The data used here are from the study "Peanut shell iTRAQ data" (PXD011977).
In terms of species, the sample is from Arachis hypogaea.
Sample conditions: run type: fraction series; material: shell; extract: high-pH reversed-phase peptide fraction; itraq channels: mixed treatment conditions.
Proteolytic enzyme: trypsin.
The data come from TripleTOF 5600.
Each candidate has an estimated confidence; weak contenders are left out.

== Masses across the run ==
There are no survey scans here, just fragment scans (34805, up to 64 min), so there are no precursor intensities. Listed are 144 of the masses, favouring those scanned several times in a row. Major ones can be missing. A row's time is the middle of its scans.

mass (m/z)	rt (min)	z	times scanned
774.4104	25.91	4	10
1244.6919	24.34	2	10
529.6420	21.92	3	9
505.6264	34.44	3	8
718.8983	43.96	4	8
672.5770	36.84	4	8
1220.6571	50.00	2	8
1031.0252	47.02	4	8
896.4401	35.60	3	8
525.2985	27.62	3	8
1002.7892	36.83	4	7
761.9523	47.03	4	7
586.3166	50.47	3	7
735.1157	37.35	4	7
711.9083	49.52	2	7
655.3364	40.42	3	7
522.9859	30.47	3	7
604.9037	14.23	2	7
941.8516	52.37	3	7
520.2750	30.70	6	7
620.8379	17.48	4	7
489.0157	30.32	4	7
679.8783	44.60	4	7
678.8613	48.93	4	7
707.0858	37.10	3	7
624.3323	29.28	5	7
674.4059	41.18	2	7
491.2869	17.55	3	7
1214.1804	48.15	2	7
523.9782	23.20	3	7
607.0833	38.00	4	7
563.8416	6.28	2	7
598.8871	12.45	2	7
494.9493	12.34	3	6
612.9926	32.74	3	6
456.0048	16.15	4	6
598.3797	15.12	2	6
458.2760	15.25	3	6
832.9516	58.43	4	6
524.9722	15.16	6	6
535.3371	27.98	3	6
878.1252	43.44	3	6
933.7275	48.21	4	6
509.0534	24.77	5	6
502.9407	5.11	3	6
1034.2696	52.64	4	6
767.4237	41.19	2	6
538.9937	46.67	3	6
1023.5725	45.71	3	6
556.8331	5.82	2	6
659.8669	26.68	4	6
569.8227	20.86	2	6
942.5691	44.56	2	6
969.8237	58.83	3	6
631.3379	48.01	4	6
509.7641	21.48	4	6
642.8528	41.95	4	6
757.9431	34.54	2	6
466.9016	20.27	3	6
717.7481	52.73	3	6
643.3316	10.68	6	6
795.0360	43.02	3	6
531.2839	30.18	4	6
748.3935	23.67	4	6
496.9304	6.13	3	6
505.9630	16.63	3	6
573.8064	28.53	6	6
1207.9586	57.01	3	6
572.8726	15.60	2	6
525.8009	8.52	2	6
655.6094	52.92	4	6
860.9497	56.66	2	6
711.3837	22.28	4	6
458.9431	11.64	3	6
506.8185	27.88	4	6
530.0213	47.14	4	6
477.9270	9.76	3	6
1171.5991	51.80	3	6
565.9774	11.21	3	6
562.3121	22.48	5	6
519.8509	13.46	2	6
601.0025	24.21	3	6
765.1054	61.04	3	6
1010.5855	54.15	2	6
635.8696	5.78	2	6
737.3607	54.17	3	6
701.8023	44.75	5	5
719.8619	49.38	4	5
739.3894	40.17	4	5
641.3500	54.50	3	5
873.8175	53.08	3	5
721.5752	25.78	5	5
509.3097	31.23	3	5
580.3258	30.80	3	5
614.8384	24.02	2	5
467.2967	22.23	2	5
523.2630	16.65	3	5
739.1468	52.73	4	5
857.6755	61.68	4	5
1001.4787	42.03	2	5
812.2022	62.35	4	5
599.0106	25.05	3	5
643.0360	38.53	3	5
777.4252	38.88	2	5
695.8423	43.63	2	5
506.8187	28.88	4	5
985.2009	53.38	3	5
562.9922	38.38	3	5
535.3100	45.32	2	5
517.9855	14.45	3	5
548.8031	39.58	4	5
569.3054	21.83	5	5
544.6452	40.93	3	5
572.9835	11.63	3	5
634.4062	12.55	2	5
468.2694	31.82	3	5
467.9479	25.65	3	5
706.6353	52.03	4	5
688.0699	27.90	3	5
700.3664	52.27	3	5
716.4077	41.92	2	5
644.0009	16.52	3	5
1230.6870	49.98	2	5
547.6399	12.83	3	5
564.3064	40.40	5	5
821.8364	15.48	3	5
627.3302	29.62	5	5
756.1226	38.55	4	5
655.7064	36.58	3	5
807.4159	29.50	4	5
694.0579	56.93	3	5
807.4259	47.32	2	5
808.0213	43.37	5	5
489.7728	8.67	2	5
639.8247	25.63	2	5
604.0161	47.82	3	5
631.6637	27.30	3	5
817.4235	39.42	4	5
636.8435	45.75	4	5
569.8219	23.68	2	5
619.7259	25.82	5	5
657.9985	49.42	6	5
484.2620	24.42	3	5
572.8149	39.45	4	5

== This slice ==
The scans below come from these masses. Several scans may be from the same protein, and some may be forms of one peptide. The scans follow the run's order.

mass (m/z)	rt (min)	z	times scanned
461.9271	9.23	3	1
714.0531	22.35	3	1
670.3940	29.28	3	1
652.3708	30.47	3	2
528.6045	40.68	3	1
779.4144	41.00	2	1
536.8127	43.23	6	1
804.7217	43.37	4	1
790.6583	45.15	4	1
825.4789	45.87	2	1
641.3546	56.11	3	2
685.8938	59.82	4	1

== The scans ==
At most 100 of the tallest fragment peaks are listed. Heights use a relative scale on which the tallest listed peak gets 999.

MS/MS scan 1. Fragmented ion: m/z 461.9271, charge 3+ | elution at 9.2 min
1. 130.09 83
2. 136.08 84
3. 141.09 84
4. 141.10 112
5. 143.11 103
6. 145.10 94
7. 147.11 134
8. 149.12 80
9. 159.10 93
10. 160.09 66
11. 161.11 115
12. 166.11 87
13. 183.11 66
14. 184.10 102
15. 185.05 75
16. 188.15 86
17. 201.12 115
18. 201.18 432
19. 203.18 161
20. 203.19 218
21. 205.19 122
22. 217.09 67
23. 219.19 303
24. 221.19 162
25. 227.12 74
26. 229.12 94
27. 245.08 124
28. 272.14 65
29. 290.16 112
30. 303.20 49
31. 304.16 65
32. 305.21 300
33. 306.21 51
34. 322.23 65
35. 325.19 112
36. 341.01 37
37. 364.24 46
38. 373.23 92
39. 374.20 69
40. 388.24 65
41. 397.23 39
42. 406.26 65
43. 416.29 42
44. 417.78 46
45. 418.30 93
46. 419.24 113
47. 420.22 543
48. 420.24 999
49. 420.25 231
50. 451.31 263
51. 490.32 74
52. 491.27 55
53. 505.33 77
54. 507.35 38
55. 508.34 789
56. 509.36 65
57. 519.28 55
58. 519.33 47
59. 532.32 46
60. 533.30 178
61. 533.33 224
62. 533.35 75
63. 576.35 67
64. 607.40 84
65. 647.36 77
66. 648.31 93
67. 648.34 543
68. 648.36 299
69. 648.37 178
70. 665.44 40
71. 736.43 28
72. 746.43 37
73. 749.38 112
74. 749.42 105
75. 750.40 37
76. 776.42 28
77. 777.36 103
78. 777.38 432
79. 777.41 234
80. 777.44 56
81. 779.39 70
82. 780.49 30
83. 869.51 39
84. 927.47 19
Matches:
1. [+304.2054]-DIDEVGK[+304.2054] 0.95
Peaks accounted for: 420.24 (b1) | 451.31 (y1) | 490.32 (y2-H2O) | 508.34 (y2) | 607.40 (y3) | 648.34 (b3) | 777.38 (b4)

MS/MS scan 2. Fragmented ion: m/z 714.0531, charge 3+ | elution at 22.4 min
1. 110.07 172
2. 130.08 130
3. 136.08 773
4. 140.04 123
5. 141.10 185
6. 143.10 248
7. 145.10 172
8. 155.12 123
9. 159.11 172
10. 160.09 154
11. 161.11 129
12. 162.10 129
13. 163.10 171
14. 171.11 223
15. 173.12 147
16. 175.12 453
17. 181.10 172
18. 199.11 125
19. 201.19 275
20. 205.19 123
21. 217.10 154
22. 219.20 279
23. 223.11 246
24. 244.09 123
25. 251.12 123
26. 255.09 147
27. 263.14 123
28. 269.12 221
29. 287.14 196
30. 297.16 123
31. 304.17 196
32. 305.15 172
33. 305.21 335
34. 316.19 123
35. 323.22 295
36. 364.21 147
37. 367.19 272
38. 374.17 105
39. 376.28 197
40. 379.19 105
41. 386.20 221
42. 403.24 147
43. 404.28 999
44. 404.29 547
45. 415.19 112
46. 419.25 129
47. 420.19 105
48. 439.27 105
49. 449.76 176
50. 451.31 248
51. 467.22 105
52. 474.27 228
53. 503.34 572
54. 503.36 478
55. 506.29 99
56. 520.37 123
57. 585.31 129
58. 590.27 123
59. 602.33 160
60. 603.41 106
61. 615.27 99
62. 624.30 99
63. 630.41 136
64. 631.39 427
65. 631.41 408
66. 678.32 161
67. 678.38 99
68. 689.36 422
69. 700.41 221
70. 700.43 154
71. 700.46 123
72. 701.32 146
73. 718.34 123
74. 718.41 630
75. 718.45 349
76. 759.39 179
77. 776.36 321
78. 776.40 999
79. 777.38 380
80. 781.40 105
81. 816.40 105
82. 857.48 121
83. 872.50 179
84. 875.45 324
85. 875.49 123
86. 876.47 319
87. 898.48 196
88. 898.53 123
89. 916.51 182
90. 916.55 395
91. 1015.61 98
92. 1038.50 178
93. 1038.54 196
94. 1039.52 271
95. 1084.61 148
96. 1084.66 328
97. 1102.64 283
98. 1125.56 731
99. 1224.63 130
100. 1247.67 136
Matches:
1. [+304.2054]-VVQSPTVSYVSSQAVER 0.99
Peaks accounted for: 136.08 (imm(Y)) | 175.12 (y1) | 287.14 (y2-NH3) | 304.17 (y2) | 305.21 (cleaved tag) | 374.17 (int(SSQA)) | 376.28 (a1) | 386.20 (y3-NH3) | 403.24 (y3) | 404.28 (b1) | 474.27 (y4) | 503.36 (b2) | 585.31 (y5-NH3) | 602.33 (y5) | 603.41 (a3) | 631.41 (b3) | 689.36 (y6) | 700.43 (b4-H2O) | 718.45 (b4) | 776.40 (y7) | 875.45 (y8) | 898.53 (b6-H2O) | 916.55 (b6) | 1015.61 (b7) | 1038.54 (y9) | 1084.66 (b8-H2O) | 1102.64 (b8) | 1125.56 (y10) | 1224.63 (y11)

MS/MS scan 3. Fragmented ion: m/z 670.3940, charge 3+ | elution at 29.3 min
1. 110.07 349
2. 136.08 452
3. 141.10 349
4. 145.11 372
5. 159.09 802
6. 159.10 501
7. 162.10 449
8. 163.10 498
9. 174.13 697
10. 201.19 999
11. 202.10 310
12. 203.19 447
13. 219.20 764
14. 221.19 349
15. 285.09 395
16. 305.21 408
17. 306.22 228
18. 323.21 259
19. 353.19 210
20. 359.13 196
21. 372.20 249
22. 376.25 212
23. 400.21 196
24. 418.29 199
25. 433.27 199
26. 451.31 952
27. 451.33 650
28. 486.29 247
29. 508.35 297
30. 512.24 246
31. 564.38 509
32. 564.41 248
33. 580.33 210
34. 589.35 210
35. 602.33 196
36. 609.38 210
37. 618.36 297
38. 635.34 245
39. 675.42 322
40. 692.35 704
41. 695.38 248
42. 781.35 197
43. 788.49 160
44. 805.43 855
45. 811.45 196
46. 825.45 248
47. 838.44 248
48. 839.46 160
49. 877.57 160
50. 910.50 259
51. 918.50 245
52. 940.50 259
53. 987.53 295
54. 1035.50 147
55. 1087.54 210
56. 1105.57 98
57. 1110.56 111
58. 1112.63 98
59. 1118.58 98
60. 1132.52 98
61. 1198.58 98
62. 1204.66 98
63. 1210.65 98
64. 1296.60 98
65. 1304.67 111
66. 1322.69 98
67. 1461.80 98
Matches:
1. [+304.2054]-SQDGILSQAQLIK[+304.2054] 0.50
Peaks accounted for: 305.21 (cleaved tag) | 564.41 (y2) | 635.34 (b3) | 692.35 (b4) | 805.43 (b5) | 918.50 (b6) | 987.53 (b7-H2O) | 1204.66 (b9)

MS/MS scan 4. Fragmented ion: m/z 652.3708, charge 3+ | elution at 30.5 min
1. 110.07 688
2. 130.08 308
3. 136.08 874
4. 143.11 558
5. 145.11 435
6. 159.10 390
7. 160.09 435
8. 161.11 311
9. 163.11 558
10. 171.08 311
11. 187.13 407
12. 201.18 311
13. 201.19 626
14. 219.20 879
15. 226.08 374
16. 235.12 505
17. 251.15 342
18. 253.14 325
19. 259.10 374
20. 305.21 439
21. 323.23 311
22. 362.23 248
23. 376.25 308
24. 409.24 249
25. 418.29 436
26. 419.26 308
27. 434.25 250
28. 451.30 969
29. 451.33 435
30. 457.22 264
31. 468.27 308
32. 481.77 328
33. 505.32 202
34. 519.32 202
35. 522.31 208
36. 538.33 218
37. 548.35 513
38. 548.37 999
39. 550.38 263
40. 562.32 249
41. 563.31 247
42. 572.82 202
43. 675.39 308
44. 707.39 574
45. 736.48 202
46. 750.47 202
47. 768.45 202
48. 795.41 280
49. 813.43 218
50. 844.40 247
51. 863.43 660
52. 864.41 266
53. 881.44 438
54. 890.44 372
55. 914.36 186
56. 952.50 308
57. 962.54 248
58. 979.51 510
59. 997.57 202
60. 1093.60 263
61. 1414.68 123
Matches:
1. [+304.2054]-LSSDSSVLNSLPK[+304.2054] 0.65
Peaks accounted for: 305.21 (cleaved tag) | 505.32 (b2) | 548.37 (y2) | 707.39 (b4) | 863.43 (b6-H2O) | 881.44 (b6) | 1093.60 (b8)

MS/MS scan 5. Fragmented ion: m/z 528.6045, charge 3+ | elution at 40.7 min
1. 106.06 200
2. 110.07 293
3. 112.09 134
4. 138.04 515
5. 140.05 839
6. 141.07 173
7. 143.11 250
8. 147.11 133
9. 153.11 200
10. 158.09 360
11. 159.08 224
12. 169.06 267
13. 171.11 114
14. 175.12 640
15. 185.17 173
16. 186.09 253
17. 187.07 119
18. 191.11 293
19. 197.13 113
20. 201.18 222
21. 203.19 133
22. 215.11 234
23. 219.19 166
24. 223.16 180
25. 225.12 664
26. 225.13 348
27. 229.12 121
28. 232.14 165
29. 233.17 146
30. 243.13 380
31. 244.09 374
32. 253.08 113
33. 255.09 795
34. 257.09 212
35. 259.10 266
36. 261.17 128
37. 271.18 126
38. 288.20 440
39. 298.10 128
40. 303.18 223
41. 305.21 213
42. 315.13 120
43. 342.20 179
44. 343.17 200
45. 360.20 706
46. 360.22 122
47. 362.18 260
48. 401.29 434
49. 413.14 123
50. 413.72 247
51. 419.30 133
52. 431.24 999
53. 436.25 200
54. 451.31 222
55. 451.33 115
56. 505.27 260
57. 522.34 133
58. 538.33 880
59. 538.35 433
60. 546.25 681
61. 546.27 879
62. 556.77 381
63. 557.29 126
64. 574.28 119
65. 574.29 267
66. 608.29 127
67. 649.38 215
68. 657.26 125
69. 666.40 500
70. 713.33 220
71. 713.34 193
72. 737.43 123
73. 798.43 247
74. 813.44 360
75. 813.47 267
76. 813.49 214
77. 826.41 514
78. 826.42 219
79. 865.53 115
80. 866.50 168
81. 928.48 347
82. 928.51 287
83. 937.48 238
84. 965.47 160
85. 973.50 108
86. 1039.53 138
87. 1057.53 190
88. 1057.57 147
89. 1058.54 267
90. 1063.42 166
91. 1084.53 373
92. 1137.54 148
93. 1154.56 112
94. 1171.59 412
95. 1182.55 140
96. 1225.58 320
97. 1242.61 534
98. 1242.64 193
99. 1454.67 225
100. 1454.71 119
Matches:
1. [+42.0106]-SLVANEDFQHILR 0.99
Peaks accounted for: 110.07 (imm(H)) | 112.09 (imm(R-NH3)) | 158.09 (y1-NH3) | 175.12 (y1) | 225.12 (b2-H2O) | 243.13 (b2) | 261.17 (y4-NH3 2+) | 271.18 (y2-NH3) | 288.20 (y2) | 342.20 (b3) | 401.29 (y3) | 538.35 (y4) | 649.38 (y5-NH3) | 666.40 (y5) | 813.47 (y6) | 928.51 (y7) | 1039.53 (y8-H2O) | 1057.53 (y8) | 1154.56 (y9-NH3) | 1171.59 (y9) | 1225.58 (y10-NH3) | 1242.61 (y10)

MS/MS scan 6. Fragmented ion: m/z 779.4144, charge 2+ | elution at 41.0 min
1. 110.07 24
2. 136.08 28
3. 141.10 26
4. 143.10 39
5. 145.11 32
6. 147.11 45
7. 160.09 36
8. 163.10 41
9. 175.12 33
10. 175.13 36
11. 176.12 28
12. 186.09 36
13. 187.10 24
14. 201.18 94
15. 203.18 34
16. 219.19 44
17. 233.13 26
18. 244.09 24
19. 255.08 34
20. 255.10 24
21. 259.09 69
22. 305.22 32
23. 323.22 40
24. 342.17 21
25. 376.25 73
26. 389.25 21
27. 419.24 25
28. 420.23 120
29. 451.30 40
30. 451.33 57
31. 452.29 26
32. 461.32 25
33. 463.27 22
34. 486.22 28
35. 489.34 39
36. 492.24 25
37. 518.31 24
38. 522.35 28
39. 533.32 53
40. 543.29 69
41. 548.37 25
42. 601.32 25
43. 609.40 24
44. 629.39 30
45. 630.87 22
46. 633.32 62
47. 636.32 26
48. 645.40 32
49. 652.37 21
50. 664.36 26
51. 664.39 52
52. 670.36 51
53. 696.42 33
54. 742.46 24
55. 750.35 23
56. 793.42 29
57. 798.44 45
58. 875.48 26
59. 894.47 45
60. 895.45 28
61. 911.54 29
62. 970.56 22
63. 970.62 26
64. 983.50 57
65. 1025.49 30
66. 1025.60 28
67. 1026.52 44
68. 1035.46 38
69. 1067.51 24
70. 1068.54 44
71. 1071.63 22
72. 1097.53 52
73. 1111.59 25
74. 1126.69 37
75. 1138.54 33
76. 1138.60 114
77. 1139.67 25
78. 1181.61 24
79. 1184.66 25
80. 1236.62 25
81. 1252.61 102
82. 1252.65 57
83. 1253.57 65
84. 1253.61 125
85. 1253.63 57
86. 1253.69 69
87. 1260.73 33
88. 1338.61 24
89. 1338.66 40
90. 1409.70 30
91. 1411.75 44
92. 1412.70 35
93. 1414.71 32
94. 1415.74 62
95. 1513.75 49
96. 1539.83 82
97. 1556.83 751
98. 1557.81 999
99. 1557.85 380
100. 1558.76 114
Matches:
1. [+304.2054]-DLMTEFQTLR 0.90
Peaks accounted for: 175.12 (y1) | 389.25 (y3) | 420.23 (b1) | 533.32 (b2) | 664.36 (b3) | 793.42 (y6) | 894.47 (b5) | 1025.49 (y8) | 1138.60 (y9) | 1252.61 (b8-H2O) | 1253.61 (b8-NH3)

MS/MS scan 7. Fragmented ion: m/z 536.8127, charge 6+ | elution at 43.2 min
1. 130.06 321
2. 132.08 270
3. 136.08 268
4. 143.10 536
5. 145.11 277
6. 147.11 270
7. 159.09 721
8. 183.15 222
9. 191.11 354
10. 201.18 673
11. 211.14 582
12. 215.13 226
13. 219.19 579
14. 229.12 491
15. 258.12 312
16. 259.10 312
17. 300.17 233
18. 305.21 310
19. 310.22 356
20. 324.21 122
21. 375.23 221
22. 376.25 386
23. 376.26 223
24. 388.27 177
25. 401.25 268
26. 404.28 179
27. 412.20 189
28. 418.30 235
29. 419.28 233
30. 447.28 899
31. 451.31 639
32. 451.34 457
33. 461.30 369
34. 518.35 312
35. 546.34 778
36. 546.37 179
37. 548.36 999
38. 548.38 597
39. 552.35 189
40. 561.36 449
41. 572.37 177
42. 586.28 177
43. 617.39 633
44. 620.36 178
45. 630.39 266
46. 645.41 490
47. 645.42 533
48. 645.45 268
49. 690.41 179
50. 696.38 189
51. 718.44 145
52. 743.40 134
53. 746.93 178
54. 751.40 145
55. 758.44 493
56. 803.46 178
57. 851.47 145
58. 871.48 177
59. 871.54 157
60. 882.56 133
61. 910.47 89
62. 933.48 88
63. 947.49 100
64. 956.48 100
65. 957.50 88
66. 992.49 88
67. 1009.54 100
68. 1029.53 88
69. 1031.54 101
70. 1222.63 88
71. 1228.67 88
Matches:
1. [+304.2054]-AAVAWEAGK[+304.2054]PLVIEEVEVAPPK[+304.2054] 0.90
Peaks accounted for: 159.09 (imm(W)) | 305.21 (cleaved tag) | 376.25 (b1) | 419.28 (a2) | 447.28 (b2) | 451.31 (y1) | 518.35 (a3) | 546.37 (b3) | 548.38 (y2) | 561.36 (int(AGK[+304.2054])) | 617.39 (b4) | 645.42 (y3) | 746.93 (b9 2+) | 803.46 (b5)

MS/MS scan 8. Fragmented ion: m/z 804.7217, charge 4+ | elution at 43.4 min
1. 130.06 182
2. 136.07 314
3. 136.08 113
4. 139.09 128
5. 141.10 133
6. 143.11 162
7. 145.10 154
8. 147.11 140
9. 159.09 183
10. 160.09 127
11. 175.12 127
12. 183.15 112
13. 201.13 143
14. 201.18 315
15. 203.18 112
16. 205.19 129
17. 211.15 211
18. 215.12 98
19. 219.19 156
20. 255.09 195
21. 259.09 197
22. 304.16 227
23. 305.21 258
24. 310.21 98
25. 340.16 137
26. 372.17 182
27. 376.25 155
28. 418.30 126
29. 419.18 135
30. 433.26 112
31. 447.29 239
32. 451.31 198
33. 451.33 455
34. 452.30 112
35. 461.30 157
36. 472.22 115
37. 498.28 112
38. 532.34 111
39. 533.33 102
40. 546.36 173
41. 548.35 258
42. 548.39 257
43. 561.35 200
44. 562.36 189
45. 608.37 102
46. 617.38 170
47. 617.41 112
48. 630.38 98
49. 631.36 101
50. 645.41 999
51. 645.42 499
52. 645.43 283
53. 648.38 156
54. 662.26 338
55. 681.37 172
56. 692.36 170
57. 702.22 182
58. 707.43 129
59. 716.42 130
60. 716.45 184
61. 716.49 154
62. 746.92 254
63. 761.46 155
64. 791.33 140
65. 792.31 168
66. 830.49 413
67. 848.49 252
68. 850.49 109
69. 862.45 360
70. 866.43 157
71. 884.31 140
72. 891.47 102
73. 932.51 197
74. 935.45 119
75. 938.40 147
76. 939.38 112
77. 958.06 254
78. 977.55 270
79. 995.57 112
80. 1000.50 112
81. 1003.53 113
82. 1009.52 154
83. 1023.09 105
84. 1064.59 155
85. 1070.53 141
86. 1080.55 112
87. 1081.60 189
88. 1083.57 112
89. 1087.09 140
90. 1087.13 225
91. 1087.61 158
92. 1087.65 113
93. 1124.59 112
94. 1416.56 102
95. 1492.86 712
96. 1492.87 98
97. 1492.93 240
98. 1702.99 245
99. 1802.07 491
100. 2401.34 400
Same neutral mass as scan 7, at another charge and at about the same time. Recurring here: scan 7's b1, b2, b3 and y3.
Matches:
1. [+304.2054]-AAVAWEAGK[+304.2054]PLVIEEVEVAPPK[+304.2054] 0.99
Peaks accounted for: 159.09 (imm(W)) | 305.21 (cleaved tag) | 376.25 (b1) | 447.29 (b2) | 546.36 (b3) | 645.42 (y3) | 716.45 (y4) | 932.51 (b6) | 1087.13 (b15 2+) | 1492.87 (b9) | 1702.99 (b11) | 1802.07 (b12) | 2401.34 (b17)

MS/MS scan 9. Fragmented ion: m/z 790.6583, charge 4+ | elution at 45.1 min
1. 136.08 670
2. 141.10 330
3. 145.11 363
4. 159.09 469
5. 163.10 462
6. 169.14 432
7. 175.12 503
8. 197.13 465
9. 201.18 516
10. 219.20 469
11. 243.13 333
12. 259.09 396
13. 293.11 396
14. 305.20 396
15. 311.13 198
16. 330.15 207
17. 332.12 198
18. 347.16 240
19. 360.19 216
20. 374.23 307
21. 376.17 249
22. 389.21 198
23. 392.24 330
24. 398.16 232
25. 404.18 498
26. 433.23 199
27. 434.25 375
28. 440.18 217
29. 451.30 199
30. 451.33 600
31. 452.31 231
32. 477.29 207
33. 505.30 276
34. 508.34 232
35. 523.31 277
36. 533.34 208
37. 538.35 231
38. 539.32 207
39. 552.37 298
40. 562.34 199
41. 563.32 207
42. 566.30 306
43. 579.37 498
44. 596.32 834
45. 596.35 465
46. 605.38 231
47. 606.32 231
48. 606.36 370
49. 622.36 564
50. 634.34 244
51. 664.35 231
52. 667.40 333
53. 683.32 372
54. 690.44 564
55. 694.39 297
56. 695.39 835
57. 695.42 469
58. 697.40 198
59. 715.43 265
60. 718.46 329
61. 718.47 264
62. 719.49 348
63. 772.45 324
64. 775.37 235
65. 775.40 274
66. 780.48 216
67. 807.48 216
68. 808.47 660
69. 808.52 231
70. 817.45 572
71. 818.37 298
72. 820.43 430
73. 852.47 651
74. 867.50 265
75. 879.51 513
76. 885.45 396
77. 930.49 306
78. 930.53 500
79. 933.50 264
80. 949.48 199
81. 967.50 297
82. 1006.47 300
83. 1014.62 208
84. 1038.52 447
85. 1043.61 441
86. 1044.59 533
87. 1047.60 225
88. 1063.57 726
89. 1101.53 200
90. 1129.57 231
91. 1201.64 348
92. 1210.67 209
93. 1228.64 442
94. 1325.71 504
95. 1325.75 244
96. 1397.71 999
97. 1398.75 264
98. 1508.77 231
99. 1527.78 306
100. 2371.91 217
Matches:
1. [+304.2054]-SFGVIAN[+0.9840]SFYELEPVYADHYTK[+304.2054] 0.50
2. [+304.2054]-SFGVIANSFYELEPVYADHYTK[+304.2054] at M+1 0.45
The extra dalton could be deamidation or an isotope peak.
Peaks accounted for, taking the likeliest candidate: 392.24 (b1) | 451.33 (y1) | 539.32 (b2) | 552.37 (y2) | 715.43 (y3) | 820.43 (y11 2+) | 852.47 (y4) | 879.51 (b6) | 967.50 (y5) | 1063.57 (b8-H2O) | 1201.64 (y7) | 1228.64 (b9) | 1508.77 (y10-H2O)

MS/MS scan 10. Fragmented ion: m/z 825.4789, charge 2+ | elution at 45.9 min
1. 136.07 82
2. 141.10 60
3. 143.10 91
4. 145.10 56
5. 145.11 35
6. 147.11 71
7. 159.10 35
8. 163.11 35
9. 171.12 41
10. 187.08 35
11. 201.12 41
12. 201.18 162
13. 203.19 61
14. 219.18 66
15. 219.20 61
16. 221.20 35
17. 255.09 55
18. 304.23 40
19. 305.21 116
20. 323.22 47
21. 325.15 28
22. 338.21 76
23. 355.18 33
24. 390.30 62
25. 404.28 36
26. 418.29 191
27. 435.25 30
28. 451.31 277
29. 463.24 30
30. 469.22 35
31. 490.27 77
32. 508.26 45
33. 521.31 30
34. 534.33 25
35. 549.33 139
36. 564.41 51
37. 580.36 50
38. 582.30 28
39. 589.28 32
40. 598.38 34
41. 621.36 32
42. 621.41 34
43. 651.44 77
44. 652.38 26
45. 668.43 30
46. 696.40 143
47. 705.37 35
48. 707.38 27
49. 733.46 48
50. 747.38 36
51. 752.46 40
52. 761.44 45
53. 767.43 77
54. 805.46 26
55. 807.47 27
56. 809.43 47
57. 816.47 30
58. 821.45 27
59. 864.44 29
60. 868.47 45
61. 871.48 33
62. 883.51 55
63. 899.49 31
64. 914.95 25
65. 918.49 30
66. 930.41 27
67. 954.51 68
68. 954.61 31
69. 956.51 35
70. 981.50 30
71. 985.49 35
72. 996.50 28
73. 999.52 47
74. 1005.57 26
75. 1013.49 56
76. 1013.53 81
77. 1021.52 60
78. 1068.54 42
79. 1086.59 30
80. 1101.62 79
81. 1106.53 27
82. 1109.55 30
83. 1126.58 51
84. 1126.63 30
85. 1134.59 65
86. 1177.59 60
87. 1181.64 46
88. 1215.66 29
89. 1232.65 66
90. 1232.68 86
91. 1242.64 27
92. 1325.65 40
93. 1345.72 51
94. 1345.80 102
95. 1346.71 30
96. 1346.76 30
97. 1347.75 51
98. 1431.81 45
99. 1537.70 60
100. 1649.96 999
Matches:
1. [+304.2054]-IMFAMTSIK[+304.2054] 0.99
Peaks accounted for: 305.21 (cleaved tag) | 390.30 (a1) | 418.29 (b1) | 451.31 (y1) | 549.33 (b2) | 651.44 (y3) | 696.40 (b3) | 767.43 (b4) | 816.47 (p-H2O 2+) | 883.51 (y5) | 981.50 (b6-H2O) | 999.52 (b6) | 1068.54 (b7-H2O) | 1101.62 (y7) | 1181.64 (b8-H2O) | 1232.65 (y8)

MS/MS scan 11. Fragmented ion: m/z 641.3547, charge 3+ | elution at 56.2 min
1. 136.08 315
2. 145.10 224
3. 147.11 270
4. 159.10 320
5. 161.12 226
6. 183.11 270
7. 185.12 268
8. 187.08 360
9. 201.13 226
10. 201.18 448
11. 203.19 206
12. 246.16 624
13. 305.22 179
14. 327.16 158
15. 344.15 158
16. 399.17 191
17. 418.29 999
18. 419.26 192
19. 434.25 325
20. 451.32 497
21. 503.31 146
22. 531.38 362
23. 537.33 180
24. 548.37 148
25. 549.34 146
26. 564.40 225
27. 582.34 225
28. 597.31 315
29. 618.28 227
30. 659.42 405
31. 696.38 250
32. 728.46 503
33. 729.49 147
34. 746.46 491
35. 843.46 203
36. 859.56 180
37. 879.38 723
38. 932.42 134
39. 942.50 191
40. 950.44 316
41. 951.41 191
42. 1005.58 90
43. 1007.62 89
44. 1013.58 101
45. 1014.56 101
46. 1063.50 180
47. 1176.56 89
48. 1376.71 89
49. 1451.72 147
Matches:
1. [+304.2054]-IIQSLLAGGFEQDAR 0.99
Peaks accounted for: 246.16 (y2) | 344.15 (y3-NH3) | 418.29 (b1) | 531.38 (b2) | 618.28 (y5) | 659.42 (b3) | 728.46 (b4-H2O) | 746.46 (b4) | 859.56 (b5) | 879.38 (y8) | 932.42 (y9-H2O) | 950.44 (y9) | 1063.50 (y10)

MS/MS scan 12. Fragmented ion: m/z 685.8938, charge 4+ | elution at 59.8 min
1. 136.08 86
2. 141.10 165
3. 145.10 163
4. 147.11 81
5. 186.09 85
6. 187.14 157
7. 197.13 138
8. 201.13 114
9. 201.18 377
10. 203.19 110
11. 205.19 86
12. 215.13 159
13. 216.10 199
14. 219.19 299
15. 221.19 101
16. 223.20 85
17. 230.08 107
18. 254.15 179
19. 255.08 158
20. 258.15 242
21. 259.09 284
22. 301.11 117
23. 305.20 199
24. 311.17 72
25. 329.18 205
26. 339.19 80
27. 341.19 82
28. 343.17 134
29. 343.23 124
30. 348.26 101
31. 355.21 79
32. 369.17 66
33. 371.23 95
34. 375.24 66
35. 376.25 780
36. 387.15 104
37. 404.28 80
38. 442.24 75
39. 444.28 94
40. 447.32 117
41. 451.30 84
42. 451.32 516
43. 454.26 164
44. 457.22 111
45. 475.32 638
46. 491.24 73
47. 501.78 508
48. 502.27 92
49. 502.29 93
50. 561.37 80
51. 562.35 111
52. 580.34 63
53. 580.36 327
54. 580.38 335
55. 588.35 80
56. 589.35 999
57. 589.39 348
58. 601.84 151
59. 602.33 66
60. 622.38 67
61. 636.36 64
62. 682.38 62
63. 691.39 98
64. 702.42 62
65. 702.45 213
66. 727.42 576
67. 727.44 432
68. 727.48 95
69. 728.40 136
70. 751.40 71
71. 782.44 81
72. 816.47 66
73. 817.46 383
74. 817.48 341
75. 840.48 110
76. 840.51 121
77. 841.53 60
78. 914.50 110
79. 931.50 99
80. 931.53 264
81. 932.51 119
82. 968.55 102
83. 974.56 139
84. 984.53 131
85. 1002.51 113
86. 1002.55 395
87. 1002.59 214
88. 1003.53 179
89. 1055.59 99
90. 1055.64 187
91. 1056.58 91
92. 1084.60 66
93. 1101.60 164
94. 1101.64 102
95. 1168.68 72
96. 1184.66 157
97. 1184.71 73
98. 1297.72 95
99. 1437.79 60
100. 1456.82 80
Matches:
1. [+304.2054]-AVNIDNAVTLTGVISQIFEK[+304.2054] 0.99
Peaks accounted for: 301.11 (int(DNA)) | 348.26 (a1) | 355.21 (y3-H2O 2+) | 371.23 (int(LTGV)) | 376.25 (b1) | 447.32 (a2) | 451.32 (y1) | 475.32 (b2) | 561.37 (a3) | 562.35 (y2-H2O) | 580.36 (y2) | 589.35 (b3) | 702.45 (b4) | 727.42 (y3) | 817.48 (b5) | 840.51 (y4) | 914.50 (b6-NH3) | 931.53 (b6) | 968.55 (y5) | 984.53 (b7-H2O) | 1002.55 (b7) | 1055.59 (y6) | 1084.60 (b8-NH3) | 1101.64 (b8) | 1168.68 (y7) | 1184.66 (b9-H2O) | 1297.72 (b10-H2O) | 1456.82 (b12-NH3)

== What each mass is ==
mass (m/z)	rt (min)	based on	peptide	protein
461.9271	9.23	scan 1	[+304.2054]-DIDEVGK[+304.2054]	t-SNARE coiled-coil homology domain-containing protein (A0A444Y6V3)
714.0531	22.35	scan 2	[+304.2054]-VVQSPTVSYVSSQAVER	Eukaryotic translation initiation factor 4G (A0A445CUS7)
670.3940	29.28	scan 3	[+304.2054]-SQDGILSQAQLIK[+304.2054] (only a guess)	Eukaryotic translation initiation factor 4G (A0A445CUS7), if the peptide is right
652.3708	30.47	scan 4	[+304.2054]-LSSDSSVLNSLPK[+304.2054] (uncertain)	a variant or close relative of Eukaryotic translation initiation factor 4G (A0A445CUS7), if the peptide is right
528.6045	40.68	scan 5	[+42.0106]-SLVANEDFQHILR	40S ribosomal protein S18 (A0A445BDE3)
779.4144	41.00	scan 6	[+304.2054]-DLMTEFQTLR	t-SNARE coiled-coil homology domain-containing protein (A0A444Y6V3)
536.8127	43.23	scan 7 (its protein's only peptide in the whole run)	[+304.2054]-AAVAWEAGK[+304.2054]PLVIEEVEVAPPK[+304.2054]	Alcohol dehydrogenase 1 (A0A445BSX5) (rests on one peptide)
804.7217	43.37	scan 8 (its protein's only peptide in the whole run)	[+304.2054]-AAVAWEAGK[+304.2054]PLVIEEVEVAPPK[+304.2054]	Alcohol dehydrogenase 1 (A0A445BSX5) (rests on one peptide)
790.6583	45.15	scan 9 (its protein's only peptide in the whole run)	[+304.2054]-SFGVIAN[+0.9840]SFYELEPVYADHYTK[+304.2054] (uncertain)	Glycosyltransferase (A0A445DY27) (rests on one peptide)
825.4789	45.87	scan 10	[+304.2054]-IMFAMTSIK[+304.2054]	40S ribosomal protein S18 (A0A445BDE3)
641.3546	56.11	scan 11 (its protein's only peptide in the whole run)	[+304.2054]-IIQSLLAGGFEQDAR	PROP1-like PPR domain-containing protein (A0A444YWU7) (rests on one peptide)
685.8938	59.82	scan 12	[+304.2054]-AVNIDNAVTLTGVISQIFEK[+304.2054]	Eukaryotic translation initiation factor 4G (A0A445CUS7)

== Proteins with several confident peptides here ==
- Scans 1 and 6: 2 peptides of t-SNARE coiled-coil homology domain-containing protein (Ahy_B08g093737, A0A444Y6V3). These scans cover residues 89-95 and 143-152 of its 358 residues.
- Scans 2 and 12: 2 peptides of Eukaryotic translation initiation factor 4G (Ahy_A06g029968, A0A445CUS7). These scans cover residues 638-654 and 1171-1190 of its 1774 residues. Scans 3 and 4 may belong here too.
- Scans 5 and 10: 2 peptides of 40S ribosomal protein S18 (Ahy_A09g041659, A0A445BDE3). These scans cover residues 12-24 and 36-44 of its 161 residues.